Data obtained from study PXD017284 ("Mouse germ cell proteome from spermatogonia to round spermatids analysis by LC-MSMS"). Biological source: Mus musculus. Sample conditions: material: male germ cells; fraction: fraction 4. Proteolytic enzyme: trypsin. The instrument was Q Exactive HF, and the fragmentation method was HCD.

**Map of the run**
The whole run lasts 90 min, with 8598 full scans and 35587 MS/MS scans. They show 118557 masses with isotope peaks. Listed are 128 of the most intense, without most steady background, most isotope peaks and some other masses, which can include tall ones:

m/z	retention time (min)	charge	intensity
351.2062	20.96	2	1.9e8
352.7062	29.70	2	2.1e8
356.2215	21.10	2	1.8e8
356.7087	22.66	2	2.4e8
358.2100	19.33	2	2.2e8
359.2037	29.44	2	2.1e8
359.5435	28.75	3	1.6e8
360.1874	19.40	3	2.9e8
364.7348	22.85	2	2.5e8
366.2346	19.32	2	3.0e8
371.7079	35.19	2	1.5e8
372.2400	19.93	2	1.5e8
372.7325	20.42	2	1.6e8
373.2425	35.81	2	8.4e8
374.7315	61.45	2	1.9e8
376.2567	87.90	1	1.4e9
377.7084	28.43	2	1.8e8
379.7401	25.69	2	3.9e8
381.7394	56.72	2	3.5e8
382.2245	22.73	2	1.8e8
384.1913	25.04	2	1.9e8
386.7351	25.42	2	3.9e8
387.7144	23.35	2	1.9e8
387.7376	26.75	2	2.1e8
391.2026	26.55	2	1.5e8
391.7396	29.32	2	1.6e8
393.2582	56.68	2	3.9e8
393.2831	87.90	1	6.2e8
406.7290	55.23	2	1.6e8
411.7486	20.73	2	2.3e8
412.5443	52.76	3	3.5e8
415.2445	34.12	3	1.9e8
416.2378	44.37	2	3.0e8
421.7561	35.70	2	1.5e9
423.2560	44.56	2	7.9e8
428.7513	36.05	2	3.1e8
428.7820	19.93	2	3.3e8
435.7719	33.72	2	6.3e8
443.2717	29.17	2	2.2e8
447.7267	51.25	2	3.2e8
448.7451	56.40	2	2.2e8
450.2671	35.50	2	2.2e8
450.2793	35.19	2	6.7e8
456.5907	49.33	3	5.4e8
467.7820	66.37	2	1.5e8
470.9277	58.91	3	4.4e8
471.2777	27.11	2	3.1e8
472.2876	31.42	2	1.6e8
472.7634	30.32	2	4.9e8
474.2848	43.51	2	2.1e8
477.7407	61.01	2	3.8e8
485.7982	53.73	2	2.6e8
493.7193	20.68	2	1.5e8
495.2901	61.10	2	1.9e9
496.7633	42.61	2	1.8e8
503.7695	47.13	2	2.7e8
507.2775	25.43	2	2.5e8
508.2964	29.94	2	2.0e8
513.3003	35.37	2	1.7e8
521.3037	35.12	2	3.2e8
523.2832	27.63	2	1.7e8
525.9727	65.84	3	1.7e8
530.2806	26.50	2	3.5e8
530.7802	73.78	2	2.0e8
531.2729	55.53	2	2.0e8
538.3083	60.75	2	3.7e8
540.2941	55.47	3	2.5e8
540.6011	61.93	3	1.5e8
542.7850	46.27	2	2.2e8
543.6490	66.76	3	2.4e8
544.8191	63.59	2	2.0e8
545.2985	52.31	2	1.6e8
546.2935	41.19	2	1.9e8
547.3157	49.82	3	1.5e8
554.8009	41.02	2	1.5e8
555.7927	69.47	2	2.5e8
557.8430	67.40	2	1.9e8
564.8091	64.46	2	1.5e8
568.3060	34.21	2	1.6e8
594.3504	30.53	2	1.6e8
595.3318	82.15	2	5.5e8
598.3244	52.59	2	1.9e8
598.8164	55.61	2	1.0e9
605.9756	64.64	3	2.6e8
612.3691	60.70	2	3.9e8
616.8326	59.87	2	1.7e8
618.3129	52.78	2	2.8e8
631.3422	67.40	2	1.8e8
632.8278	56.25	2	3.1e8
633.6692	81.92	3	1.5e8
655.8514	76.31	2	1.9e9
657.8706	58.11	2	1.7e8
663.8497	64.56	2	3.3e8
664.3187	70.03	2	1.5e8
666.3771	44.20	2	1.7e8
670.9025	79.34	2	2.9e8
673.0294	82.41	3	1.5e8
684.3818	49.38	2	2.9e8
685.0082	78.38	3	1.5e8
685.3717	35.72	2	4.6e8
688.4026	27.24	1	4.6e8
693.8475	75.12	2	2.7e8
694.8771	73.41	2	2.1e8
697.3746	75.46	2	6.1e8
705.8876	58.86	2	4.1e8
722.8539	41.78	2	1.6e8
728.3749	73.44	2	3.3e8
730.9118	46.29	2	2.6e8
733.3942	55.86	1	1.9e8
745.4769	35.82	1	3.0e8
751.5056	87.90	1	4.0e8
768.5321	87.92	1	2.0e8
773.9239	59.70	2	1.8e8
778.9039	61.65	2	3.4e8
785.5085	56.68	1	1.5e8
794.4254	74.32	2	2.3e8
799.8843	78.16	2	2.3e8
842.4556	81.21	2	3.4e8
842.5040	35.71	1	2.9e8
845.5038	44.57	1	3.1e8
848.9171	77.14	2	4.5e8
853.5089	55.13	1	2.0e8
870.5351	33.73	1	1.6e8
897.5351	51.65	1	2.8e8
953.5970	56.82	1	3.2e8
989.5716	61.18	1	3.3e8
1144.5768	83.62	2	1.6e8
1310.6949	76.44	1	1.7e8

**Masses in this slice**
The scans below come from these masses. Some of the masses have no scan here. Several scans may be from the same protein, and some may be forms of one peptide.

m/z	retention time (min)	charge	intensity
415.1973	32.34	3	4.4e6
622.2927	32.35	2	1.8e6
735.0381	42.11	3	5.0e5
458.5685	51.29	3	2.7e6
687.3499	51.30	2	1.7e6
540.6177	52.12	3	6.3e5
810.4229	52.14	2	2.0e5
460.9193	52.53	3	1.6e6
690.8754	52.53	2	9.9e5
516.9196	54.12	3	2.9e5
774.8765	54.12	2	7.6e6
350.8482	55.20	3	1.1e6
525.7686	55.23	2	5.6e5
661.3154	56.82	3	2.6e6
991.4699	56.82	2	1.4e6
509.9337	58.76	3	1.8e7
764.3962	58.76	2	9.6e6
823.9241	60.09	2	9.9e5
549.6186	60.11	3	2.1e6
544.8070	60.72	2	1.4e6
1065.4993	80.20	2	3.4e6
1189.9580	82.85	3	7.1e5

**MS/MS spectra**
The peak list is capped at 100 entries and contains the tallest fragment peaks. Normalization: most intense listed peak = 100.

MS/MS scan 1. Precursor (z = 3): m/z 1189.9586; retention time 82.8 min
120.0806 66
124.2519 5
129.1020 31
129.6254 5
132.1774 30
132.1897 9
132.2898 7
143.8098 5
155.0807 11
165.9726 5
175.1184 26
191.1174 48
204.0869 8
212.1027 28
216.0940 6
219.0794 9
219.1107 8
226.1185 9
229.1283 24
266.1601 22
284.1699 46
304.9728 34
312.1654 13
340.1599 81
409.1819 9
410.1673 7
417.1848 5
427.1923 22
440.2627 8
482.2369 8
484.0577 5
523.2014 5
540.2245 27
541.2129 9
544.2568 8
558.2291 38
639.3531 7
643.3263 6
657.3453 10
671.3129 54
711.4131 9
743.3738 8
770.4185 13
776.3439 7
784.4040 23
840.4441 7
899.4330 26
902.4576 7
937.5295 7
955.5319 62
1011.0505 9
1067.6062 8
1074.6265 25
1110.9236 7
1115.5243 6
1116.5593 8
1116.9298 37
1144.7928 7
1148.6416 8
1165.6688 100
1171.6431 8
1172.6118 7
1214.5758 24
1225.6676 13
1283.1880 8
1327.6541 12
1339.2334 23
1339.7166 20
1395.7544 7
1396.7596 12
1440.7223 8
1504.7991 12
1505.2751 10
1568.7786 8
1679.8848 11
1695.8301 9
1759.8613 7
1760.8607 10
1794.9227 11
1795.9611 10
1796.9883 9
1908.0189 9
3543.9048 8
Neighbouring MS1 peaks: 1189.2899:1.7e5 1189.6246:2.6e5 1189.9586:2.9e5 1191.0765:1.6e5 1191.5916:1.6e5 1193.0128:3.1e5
Candidate sequences: {"AFPGGQSMILDSEVLLIDNNTGKPLPFGTLGVHK picked at isotope +2": 0.90}
Peaks accounted for: 120.08 imm(F) | 129.10 y1-18 | 191.12 a2 | 212.10 int. PGG | 219.11 b2 | 266.16 y2-18 | 284.17 y2 | 340.16 int. PGGQ | 427.19 int. PGGQS | 440.26 y4 | 558.23 int. PGGQSM | 711.41 y7 | 776.34 b8 | 840.44 y16^2 | 937.53 y9-18 | 955.53 y9 | 1011.05 y19^2 | 1067.61 y20^2 | 1148.64 y11-17 | 1165.67 y11 | 1339.23 y25^2 | 1395.75 y26^2 | 1504.80 y28^2 | 1679.88 y16 | 1794.92 y17 | 1908.02 y18

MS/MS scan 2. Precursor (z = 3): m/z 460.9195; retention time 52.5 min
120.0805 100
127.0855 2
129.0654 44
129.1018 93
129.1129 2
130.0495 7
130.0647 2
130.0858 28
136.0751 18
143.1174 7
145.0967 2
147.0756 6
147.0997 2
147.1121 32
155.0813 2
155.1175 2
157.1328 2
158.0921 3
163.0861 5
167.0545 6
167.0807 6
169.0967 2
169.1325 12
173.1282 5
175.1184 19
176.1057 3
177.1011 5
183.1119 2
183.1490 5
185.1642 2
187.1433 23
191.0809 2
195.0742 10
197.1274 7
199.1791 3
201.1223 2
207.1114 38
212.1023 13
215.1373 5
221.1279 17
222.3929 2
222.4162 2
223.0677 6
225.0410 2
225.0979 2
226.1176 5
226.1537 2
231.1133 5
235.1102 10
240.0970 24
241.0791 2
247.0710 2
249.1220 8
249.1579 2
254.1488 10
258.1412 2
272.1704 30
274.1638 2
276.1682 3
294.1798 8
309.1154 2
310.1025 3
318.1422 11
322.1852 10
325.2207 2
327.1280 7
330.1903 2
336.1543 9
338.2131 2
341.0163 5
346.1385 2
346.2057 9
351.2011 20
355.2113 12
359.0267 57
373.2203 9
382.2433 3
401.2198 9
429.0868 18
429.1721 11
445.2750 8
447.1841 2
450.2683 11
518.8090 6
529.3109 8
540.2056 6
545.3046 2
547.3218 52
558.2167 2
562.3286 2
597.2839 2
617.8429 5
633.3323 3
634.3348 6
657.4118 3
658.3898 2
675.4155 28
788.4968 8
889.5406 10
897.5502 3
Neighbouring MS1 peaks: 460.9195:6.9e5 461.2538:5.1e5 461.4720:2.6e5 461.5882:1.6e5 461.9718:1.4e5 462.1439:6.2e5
Candidate sequences: {"EQSFTIKPVGFK": 0.99}
Peaks accounted for: 120.08 imm(F) | 129.10 y1-18 | 130.09 y1-17 | 147.11 y1 | 176.11 y3^2 | 240.10 b2-18 | 241.08 b2-17 | 254.15 int. PVG | 274.16 y5^2 | 276.17 y2-18 | 294.18 y2 | 318.14 int. SFT-18 | 325.22 int. KPV | 327.13 b3-18 | 336.15 int. SFT | 338.21 y6^2 | 351.20 y3 | 382.24 int. KPVG | 401.22 int. PVGF | 445.28 y8^2 | 450.27 y4 | 518.81 y9^2 | 547.32 y5 | 562.33 y10^2 | 617.84 y11-17^2 | 658.39 y6-17 | 675.42 y6 | 788.50 y7 | 889.54 y8

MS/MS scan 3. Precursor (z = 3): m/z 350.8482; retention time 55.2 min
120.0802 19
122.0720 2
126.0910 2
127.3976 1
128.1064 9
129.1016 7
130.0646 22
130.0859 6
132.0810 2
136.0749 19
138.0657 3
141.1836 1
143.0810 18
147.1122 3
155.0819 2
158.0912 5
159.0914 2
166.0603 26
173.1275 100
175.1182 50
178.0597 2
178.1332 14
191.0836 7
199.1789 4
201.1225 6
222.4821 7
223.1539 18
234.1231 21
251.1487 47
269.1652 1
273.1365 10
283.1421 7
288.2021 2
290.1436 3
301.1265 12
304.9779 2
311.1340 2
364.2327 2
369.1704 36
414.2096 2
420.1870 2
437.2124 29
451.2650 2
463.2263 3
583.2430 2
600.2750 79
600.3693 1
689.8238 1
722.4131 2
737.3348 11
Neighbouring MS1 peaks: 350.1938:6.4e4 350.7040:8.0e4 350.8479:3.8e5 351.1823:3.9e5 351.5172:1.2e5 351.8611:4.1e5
Candidate sequences: {"SLLHYFDR": 0.99}
Peaks accounted for: 120.08 imm(F) | 136.07 imm(Y) | 158.09 y1-17 | 173.13 a2 | 175.12 y1 | 201.12 b2 | 223.15 int. LH-28 | 251.15 int. LH | 290.14 y2 | 301.13 int. HY | 364.23 int. LLH | 369.17 y5^2 | 414.21 int. LHY | 420.19 y3-17 | 437.21 y3 | 451.27 b4 | 583.24 y4-17 | 600.28 y4 | 737.33 y5

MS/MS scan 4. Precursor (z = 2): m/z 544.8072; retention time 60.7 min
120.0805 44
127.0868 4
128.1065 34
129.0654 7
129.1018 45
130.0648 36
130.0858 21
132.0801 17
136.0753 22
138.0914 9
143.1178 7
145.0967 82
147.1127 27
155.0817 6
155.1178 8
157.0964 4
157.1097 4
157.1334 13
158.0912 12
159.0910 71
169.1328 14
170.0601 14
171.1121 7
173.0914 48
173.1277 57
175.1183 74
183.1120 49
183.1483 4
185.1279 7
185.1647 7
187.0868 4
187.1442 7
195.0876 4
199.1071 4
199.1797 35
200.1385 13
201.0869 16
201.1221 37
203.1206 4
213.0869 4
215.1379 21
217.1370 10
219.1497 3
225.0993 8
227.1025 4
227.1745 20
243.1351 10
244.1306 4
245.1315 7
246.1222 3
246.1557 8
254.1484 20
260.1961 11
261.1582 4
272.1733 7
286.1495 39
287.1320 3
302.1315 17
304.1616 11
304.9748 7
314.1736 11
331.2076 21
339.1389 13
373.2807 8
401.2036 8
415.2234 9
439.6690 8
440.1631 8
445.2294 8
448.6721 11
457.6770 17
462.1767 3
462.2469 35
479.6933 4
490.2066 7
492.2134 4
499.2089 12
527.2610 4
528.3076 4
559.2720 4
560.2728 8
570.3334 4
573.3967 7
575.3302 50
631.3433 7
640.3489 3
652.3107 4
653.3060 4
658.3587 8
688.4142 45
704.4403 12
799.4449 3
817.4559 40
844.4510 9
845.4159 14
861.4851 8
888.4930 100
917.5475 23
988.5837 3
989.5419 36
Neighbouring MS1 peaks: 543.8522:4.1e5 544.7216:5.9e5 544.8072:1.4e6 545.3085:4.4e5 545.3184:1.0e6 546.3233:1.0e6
Candidate sequences: {"VTAELLMGVR": 0.99}
Peaks accounted for: 158.09 y1-17 | 173.13 a2 | 175.12 y1 | 183.11 b2-18 | 201.12 b2 | 254.15 b3-18 | 302.13 int. TAE | 331.21 y3 | 401.20 b4 | 462.25 y4 | 575.33 y5 | 688.41 y6 | 799.44 y7-18 | 817.46 y7 | 888.49 y8 | 989.54 y9

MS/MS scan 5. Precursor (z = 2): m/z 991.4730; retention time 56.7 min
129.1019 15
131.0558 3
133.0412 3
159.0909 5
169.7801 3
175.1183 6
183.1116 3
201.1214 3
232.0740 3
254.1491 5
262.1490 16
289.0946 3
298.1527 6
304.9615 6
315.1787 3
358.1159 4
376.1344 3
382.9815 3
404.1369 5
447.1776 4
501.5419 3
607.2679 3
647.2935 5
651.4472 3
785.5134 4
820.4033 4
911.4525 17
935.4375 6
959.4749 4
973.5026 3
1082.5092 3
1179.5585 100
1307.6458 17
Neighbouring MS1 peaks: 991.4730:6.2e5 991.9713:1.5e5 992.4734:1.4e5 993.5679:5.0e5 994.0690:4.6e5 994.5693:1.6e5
Candidate sequences: {"LSAC(+57.02)GWKPFTQVSEESR": 0.99}
Peaks accounted for: 133.04 imm(C(cam)) | 159.09 imm(W) | 175.12 y1 | 183.11 b2-18 | 201.12 b2 | 232.07 int. AC(+57.02) | 254.15 b3-18 | 262.15 y2 | 289.09 int. AC(+57.02)G | 315.18 int. WK | 404.14 int. C(+57.02)GW | 607.27 y5 | 935.44 y8 | 1082.51 y9 | 1179.56 y10 | 1307.65 y11

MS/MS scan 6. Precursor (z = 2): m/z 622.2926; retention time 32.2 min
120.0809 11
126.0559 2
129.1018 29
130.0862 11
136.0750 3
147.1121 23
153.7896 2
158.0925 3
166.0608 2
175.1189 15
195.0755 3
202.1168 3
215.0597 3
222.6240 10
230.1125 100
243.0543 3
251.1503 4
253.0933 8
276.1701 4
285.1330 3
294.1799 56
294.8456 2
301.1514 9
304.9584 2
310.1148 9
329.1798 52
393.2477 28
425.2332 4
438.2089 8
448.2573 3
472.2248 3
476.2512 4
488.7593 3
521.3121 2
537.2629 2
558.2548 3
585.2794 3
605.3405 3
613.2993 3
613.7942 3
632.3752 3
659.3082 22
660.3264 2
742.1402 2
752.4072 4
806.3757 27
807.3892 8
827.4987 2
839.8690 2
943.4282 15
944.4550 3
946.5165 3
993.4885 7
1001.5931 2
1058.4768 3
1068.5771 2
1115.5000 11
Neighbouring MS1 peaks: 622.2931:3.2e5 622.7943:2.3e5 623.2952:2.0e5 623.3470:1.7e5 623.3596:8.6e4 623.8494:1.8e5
Candidate sequences: {"KGDHFSYFSR": 0.99}
Peaks accounted for: 120.08 imm(F) | 136.08 imm(Y) | 158.09 y1-17 | 175.12 y1 | 301.15 b3 | 310.11 int. GDH | 438.21 b4 | 472.22 y7^2 | 558.25 y9^2 | 585.28 b5 | 613.30 p-18^2 | 613.79 p-17^2 | 659.31 y5 | 806.38 y6 | 943.43 y7 | 1058.48 y8 | 1115.50 y9

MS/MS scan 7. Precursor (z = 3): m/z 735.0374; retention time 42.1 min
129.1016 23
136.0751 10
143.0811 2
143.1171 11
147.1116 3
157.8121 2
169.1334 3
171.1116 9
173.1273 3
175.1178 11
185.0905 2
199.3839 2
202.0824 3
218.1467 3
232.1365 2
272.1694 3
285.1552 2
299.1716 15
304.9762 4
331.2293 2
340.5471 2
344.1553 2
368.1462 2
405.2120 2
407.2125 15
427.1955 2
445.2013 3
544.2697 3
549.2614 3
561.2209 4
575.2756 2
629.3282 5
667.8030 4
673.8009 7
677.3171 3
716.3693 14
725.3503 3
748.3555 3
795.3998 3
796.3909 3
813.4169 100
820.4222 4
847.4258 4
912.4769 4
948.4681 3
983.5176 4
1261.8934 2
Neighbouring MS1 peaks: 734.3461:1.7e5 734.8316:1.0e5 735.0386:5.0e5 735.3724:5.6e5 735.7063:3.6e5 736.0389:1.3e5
Candidate sequences: {"AVQYSGAAVTSGGAAVPSGGAATPR": 0.99}
Peaks accounted for: 136.08 imm(Y) | 143.08 int. AA | 143.12 a2 | 171.11 b2 | 175.12 y1 | 185.09 int. PS | 202.08 int. SGG | 272.17 y2 | 299.17 b3 | 407.21 y9^2 | 445.20 b4-17 | 549.26 b5 | 629.33 y7 | 677.32 b7 | 716.37 y8 | 748.36 b8 | 795.40 y9-18 | 796.39 y9-17 | 813.42 y9 | 847.43 b9 | 912.48 y10 | 948.47 b10 | 983.52 y11

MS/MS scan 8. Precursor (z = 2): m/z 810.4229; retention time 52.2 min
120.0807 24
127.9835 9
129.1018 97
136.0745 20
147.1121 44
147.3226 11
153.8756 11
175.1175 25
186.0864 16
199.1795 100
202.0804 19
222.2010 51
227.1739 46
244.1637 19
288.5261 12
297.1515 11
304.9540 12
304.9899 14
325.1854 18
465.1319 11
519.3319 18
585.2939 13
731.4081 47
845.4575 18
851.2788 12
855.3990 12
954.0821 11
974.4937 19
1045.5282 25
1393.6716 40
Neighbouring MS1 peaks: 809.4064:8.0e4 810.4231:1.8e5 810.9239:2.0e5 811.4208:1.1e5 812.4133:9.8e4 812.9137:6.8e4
Candidate sequences: {"ILSNFAENPDMLKK": 0.99}
Peaks accounted for: 120.08 imm(F) | 129.10 y1-18 | 147.11 y1 | 199.18 a2 | 202.08 int. SN | 227.17 b2 | 519.33 y4 | 731.41 y6 | 845.46 y7 | 974.49 y8 | 1045.53 y9 | 1393.67 y12

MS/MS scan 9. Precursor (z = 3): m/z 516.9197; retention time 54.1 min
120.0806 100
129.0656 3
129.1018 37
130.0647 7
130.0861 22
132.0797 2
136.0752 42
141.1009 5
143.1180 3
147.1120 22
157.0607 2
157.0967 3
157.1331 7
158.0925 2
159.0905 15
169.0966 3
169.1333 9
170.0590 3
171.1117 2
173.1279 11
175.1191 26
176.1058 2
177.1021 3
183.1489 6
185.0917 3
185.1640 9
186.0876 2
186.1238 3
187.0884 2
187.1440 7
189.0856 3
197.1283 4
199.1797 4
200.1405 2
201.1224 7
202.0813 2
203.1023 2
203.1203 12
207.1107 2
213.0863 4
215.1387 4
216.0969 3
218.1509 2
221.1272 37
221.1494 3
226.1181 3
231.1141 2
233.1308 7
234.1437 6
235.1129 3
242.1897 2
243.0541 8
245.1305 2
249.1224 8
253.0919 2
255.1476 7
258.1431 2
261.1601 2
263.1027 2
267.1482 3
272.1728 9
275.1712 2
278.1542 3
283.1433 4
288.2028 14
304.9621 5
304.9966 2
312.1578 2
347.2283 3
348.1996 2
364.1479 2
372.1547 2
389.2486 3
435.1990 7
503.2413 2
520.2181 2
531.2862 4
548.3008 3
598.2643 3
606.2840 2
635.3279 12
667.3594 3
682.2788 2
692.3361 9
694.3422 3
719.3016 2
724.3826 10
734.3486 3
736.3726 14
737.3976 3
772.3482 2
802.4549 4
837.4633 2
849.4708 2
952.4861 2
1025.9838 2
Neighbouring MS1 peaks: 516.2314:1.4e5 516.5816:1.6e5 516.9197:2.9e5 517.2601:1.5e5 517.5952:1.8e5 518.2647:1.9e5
Candidate sequences: {"GGSSFYTLTSSNISK": 0.99}
Peaks accounted for: 120.08 imm(F) | 129.10 y1-18 | 130.09 y1-17 | 136.08 imm(Y) | 147.11 y1 | 202.08 b3 | 234.14 y2 | 347.23 y3 | 548.30 y5 | 635.33 y6 | 682.28 b7-18 | 736.37 y7 | 849.47 y8

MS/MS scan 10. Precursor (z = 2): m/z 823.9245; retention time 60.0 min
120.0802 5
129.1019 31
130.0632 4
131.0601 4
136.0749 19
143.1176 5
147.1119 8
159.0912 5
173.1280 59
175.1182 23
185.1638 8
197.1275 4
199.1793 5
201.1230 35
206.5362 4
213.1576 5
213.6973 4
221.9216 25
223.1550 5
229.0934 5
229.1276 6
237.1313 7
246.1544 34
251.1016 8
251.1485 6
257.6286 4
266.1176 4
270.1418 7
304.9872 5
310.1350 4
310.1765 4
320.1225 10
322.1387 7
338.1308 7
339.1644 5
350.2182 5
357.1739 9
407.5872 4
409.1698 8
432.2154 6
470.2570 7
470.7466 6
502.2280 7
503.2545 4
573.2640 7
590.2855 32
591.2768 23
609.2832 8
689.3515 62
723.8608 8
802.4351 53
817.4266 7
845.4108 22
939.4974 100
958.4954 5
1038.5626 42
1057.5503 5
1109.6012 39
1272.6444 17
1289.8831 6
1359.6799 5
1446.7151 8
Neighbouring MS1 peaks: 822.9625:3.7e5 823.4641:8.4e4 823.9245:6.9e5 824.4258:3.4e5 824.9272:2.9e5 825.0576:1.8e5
Candidate sequences: {"SLSSYAVHIVSAGEAR": 0.99}
Peaks accounted for: 136.07 imm(Y) | 173.13 a2 | 175.12 y1 | 185.16 int. IV-28 | 201.12 b2 | 213.16 int. IV | 223.16 int. HI-28 | 229.13 y2-17 | 237.13 int. VH | 246.15 y2 | 251.10 int. SY | 251.15 int. HI | 270.14 b3-18 | 320.12 int. SSY-18 | 322.14 int. SYA | 338.13 int. SSY | 350.22 int. VHI | 357.17 b4-18 | 409.17 int. SSYA | 432.22 y4 | 470.26 y9^2 | 470.75 b9-18^2 | 503.25 y5 | 573.26 y6-17 | 590.29 y6 | 591.28 b6-18 | 609.28 b6 | 689.35 y7 | 723.86 y14^2 | 802.44 y8 | 845.41 b8 | 939.50 y9 | 958.50 b9 | 1038.56 y10 | 1057.55 b10 | 1109.60 y11 | 1272.64 b13 | 1359.68 y13 | 1446.72 y14

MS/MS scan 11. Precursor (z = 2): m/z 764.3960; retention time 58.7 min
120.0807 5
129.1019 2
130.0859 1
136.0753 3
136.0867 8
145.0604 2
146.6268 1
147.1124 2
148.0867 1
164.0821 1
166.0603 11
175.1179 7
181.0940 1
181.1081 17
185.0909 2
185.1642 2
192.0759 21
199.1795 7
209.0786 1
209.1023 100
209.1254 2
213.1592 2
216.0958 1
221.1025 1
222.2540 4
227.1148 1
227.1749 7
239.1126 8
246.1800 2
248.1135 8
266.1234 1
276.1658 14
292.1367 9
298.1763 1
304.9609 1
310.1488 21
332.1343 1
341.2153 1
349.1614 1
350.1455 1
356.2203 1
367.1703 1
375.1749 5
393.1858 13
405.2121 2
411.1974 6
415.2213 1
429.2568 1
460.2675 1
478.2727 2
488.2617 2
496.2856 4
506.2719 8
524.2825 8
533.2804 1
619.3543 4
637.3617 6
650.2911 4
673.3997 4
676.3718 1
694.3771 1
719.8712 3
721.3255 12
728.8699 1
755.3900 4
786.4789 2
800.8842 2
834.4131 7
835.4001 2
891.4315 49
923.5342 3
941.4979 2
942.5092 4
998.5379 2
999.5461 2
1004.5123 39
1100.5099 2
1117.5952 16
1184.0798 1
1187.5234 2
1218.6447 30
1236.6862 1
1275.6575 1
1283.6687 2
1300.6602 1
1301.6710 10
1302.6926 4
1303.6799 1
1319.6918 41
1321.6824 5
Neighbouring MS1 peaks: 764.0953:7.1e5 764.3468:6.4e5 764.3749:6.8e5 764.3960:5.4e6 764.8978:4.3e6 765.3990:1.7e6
Candidate sequences: {"AHTTLLGLANMETR": 0.99}
Peaks accounted for: 175.12 y1 | 181.11 a2 | 199.18 int. LL-28 | 209.10 b2 | 221.10 int. HT-18 | 227.17 int. LL | 239.11 int. HT | 276.17 y2 | 292.14 b3-18 | 310.15 b3 | 393.19 b4-18 | 405.21 y3 | 411.20 b4 | 488.26 b10-17^2 | 496.29 a5 | 506.27 b5-18 | 524.28 b5 | 619.35 b6-18 | 637.36 b6 | 650.29 y5 | 676.37 b7-18 | 694.38 b7 | 719.87 y13-18^2 | 721.33 y6 | 728.87 y13^2 | 755.39 p-18^2 | 834.41 y7 | 891.43 y8 | 1004.51 y9 | 1117.60 y10 | 1218.64 y11 | 1301.67 y12-18 | 1319.69 y12

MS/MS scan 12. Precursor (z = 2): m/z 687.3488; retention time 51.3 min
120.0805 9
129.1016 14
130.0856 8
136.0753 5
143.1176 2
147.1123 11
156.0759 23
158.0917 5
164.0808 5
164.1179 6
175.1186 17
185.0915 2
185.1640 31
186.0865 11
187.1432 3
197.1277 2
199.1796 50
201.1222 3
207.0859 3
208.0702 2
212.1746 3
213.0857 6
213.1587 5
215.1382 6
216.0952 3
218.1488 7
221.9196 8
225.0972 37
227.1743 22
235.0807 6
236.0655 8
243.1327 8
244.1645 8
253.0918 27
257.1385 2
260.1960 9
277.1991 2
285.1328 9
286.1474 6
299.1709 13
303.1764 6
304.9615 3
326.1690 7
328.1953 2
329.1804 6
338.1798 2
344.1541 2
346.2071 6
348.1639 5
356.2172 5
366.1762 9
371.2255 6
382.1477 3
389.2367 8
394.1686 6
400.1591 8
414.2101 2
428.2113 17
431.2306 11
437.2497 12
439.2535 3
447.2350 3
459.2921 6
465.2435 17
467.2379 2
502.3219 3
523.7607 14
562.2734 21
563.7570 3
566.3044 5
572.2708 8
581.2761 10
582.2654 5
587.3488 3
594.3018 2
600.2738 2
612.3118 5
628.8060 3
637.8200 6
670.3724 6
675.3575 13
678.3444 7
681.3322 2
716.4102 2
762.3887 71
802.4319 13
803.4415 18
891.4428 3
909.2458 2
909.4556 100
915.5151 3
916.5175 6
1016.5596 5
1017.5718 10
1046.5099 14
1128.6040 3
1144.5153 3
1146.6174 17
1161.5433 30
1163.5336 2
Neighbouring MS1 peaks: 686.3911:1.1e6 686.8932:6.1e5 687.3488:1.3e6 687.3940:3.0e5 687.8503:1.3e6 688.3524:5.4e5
Candidate sequences: {"VLN(+0.98)HFSIMQQR": 0.99}
Peaks accounted for: 120.08 imm(F) | 158.09 y1-17 | 175.12 y1 | 185.16 a2 | 201.12 int. SI | 213.16 b2 | 225.10 int. N(+0.98)H-28 | 253.09 int. N(+0.98)H | 257.14 int. HF-28 | 285.13 int. HF | 286.15 y2-17 | 303.18 y2 | 338.18 y5^2 | 366.18 int. LN(+0.98)H | 400.16 int. N(+0.98)HF | 414.21 y3-17 | 431.23 y3 | 437.25 a4 | 447.24 b4-18 | 465.24 b4 | 523.76 y8^2 | 562.27 y4 | 572.27 y9-18^2 | 581.28 y9^2 | 594.30 b5-18 | 612.31 b5 | 628.81 y10-18^2 | 637.82 y10^2 | 675.36 y5 | 678.34 p-18^2 | 681.33 b6-18 | 762.39 y6 | 891.44 y7-18 | 909.46 y7 | 1046.51 y8 | 1144.52 y9-17 | 1161.54 y9

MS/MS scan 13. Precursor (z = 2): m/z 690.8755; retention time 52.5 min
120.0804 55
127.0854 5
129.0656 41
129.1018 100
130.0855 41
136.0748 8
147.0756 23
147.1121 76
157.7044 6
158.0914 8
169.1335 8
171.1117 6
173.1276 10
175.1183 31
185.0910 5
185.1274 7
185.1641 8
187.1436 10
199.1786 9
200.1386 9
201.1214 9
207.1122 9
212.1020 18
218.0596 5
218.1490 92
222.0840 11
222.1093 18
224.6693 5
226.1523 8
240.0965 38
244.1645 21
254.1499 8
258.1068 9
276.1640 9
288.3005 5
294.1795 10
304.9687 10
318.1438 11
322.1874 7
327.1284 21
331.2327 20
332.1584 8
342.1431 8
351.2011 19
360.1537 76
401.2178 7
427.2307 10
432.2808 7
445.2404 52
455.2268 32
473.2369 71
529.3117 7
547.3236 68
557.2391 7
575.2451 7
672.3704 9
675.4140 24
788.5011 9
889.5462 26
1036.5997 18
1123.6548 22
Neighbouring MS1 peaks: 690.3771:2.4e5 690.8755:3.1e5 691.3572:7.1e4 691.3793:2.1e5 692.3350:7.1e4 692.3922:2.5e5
Same neutral mass as scan 2, at another charge and at about the same time. Recurring here: that scan's y1, y2, y3, y5, y6, y7 and y8.
Candidate sequences: {"EQSFTIKPVGFK": 0.99}
Peaks accounted for: 120.08 imm(F) | 129.10 y1-18 | 130.09 y1-17 | 147.11 y1 | 240.10 b2-18 | 254.15 int. PVG | 258.11 b2 | 294.18 y2 | 327.13 b3-18 | 351.20 y3 | 401.22 int. PVGF | 547.32 y5 | 575.25 b5-18 | 675.41 y6 | 788.50 y7 | 889.55 y8 | 1036.60 y9 | 1123.65 y10

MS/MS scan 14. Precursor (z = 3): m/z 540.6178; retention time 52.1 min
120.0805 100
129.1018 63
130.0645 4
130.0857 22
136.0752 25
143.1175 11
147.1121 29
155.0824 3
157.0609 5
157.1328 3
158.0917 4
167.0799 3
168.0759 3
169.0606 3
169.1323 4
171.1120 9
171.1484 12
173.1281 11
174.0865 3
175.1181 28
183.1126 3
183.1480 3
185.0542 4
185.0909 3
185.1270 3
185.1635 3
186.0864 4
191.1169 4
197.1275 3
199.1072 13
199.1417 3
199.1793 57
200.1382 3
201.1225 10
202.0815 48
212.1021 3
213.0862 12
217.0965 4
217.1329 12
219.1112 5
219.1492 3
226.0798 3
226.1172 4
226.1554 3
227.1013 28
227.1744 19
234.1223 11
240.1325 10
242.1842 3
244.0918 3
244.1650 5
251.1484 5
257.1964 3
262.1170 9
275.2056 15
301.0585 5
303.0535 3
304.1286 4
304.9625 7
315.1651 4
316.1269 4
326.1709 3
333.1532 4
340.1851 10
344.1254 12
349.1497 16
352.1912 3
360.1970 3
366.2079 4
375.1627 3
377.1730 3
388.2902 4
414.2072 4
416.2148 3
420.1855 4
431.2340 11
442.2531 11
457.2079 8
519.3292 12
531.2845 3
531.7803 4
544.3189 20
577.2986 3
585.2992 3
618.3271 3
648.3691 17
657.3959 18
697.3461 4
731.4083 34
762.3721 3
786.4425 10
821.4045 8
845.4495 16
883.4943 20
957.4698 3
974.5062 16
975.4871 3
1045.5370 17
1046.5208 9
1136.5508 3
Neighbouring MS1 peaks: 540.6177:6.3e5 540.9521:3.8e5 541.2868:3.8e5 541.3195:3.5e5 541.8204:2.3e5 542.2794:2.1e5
The same neutral mass as scan 8, in a different charge state and at about the same time. Shared peaks include that scan's b2, y1, y4, y6, y7 and y9.
Candidate sequences: {"ILSNFAENPDMLKK": 0.99}
Peaks accounted for: 120.08 imm(F) | 129.10 y1-18 | 130.09 y1-17 | 147.11 y1 | 199.18 a2 | 227.17 b2 | 257.20 y2-18 | 275.21 y2 | 315.17 int. LSN | 333.15 int. NFA | 344.13 int. PDM | 349.15 int. SNF | 366.21 y6^2 | 388.29 y3 | 420.19 int. SNFA | 457.21 int. PDML | 519.33 y4 | 697.35 y12^2 | 731.41 y6 | 845.45 y7 | 957.47 y8-17 | 1045.54 y9

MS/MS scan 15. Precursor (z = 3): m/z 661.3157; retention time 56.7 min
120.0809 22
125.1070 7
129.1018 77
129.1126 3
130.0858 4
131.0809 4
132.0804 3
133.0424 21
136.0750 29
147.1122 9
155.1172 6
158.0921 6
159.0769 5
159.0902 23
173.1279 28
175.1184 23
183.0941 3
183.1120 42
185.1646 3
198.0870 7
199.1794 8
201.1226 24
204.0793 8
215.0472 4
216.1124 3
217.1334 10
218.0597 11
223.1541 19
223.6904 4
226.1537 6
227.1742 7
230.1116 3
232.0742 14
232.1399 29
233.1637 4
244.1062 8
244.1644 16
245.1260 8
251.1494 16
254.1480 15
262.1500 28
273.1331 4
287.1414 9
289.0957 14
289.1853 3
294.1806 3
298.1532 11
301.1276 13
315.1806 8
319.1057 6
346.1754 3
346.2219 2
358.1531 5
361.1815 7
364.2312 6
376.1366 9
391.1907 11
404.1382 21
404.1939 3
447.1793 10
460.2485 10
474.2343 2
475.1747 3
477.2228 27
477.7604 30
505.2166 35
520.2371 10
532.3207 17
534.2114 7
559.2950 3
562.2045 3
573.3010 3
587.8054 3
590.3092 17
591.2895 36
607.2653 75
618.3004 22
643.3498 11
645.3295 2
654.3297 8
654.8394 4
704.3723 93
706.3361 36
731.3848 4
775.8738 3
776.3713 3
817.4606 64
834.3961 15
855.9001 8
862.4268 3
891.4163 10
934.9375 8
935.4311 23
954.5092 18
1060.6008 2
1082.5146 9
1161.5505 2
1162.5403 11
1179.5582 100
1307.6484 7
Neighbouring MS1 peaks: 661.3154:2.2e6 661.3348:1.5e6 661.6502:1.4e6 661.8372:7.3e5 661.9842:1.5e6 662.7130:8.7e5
The same neutral mass as scan 5, at another charge and at about the same time. Shared peaks include that scan's b2, y1, y2, y5, y8, y9, y10 and y11.
Candidate sequences: {"LSAC(+57.02)GWKPFTQVSEESR": 0.99}
Peaks accounted for: 120.08 imm(F) | 129.11 imm(R) | 133.04 imm(C(cam)) | 158.09 y1-17 | 159.09 imm(W) | 173.13 a2 | 175.12 y1 | 183.11 b2-18 | 201.12 b2 | 244.16 a3 | 245.13 y2-17 | 254.15 b3-18 | 262.15 y2 | 289.10 int. AC(+57.02)G | 319.11 int. SAC(+57.02) | 346.18 int. PFT | 391.19 y3 | 404.14 int. C(+57.02)GW | 474.23 int. PFTQ | 475.17 int. AC(+57.02)GW | 520.24 y4 | 573.30 int. PFTQV | 607.27 y5 | 645.33 y11-18^2 | 654.33 y11^2 | 706.34 y6 | 775.87 y13^2 | 776.37 y13^2 M+1 | 834.40 y7 | 855.90 y14^2 | 891.42 y15^2 | 934.94 y16^2 | 935.43 y8 | 1082.51 y9 | 1161.55 y10-18 | 1162.54 y10-17 | 1179.56 y10 | 1307.65 y11
Another precursor seems to contribute: FGYHIIMVEGR/2 at m/z 661.34, with 232.14 y2 | 361.18 y3 | 460.25 y4 | 505.22 b4 | 591.29 y5 | 618.30 b5 | 704.37 y6 | 731.38 b6 | 817.46 y7 | 862.43 b7 | 954.51 y8

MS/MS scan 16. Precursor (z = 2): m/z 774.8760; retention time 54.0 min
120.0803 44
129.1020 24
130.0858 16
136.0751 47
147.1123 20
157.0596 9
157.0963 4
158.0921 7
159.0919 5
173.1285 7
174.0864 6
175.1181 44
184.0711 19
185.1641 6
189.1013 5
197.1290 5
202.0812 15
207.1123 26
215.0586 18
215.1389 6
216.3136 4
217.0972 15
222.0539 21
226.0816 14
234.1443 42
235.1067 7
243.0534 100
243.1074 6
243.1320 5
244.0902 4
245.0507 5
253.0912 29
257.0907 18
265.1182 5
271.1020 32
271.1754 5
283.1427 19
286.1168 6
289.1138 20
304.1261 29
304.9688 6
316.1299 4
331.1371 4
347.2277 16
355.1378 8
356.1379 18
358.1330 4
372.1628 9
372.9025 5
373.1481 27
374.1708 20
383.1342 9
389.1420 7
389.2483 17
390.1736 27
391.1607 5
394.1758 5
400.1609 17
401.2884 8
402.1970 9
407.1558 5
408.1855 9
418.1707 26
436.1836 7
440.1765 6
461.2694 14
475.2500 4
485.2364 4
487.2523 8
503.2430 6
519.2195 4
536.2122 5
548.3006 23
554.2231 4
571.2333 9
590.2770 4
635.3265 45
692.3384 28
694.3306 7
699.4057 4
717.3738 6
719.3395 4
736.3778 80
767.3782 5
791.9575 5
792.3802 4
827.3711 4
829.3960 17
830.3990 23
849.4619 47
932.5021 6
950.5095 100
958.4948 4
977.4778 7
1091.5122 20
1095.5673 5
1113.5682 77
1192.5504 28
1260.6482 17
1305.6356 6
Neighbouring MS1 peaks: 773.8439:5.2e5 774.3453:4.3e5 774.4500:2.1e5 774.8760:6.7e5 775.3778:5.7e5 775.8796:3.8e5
Same neutral mass as scan 9, in a different charge state and at about the same time. Shared peaks include scan 9's b3, y1, y2, y3, y5, y6, y7 and y8.
Candidate sequences: {"GGSSFYTLTSSNISK": 0.99}
Peaks accounted for: 120.08 imm(F) | 129.10 y1-18 | 130.09 y1-17 | 136.08 imm(Y) | 147.11 y1 | 174.09 a3 | 184.07 b3-18 | 197.13 int. TL-18 | 202.08 b3 | 207.11 int. SF-28 | 215.14 int. TL | 217.10 int. SF-18 | 234.14 y2 | 235.11 int. SF | 265.12 int. YT | 271.10 b4-18 | 289.11 b4 | 347.23 y3 | 402.20 int. SSNI | 408.19 a5 | 418.17 b5-18 | 436.18 b5 | 461.27 y4 | 548.30 y5 | 635.33 y6 | 736.38 y7 | 849.46 y8 | 932.50 y9-18 | 950.51 y9 | 1095.57 y10-18 | 1113.57 y10 | 1260.65 y11

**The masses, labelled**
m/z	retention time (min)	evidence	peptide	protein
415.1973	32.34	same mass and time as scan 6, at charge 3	KGDHFSYFSR	Lig3
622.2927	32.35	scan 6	KGDHFSYFSR	Lig3
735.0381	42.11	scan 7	AVQYSGAAVTSGGAAVPSGGAATPR	Armcx2
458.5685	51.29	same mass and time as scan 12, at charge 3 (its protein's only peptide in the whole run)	VLN(+0.98)HFSIMQQR	Gtf2f1 (rests on one peptide)
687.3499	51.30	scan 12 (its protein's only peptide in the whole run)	VLN(+0.98)HFSIMQQR	Gtf2f1 (rests on one peptide)
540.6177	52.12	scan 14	ILSNFAENPDMLKK	Armcx2
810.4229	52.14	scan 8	ILSNFAENPDMLKK	Armcx2
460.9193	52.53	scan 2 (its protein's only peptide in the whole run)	EQSFTIKPVGFK	Itgb3 (rests on one peptide)
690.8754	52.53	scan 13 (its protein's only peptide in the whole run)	EQSFTIKPVGFK	Itgb3 (rests on one peptide)
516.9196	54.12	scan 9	GGSSFYTLTSSNISK	Nup133
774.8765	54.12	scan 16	GGSSFYTLTSSNISK	Nup133
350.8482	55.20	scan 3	SLLHYFDR	Anapc5
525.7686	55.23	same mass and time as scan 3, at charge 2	SLLHYFDR	Anapc5
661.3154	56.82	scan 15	LSAC(+57.02)GWKPFTQVSEESR	Tex14
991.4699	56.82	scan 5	LSAC(+57.02)GWKPFTQVSEESR	Tex14
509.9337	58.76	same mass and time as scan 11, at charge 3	AHTTLLGLANMETR	Nup133
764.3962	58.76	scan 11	AHTTLLGLANMETR	Nup133
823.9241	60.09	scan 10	SLSSYAVHIVSAGEAR	Tex14
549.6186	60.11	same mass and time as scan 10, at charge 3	SLSSYAVHIVSAGEAR	Tex14
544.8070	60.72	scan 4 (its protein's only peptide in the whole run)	VTAELLMGVR	Paxip1 (rests on one peptide)
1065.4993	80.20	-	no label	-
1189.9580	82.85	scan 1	AFPGGQSMILDSEVLLIDNNTGKPLPFGTLGVHK picked at isotope +2	Lig3

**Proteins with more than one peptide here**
- Scans 1 and 6: 2 peptides of DNA ligase 3 (Lig3, P97386). These scans cover residues 524-533 and 553-586 of its 1015 residues.
- Scans 5, 10 and 15: 2 peptides of Inactive serine/threonine-protein kinase TEX14 (Tex14, Q7M6U3). These scans cover residues 370-385 and 841-857 of its 1450 residues.
- Scans 7, 8 and 14: 2 peptides of Armadillo repeat-containing X-linked protein 2 (Armcx2, Q6A058). These scans cover residues 319-343 and 683-696 of its 784 residues.
- Scans 9, 11 and 16: 2 peptides of Nuclear pore complex protein Nup133 (Nup133, Q8R0G9). These scans cover residues 281-295 and 948-961 of its 1155 residues.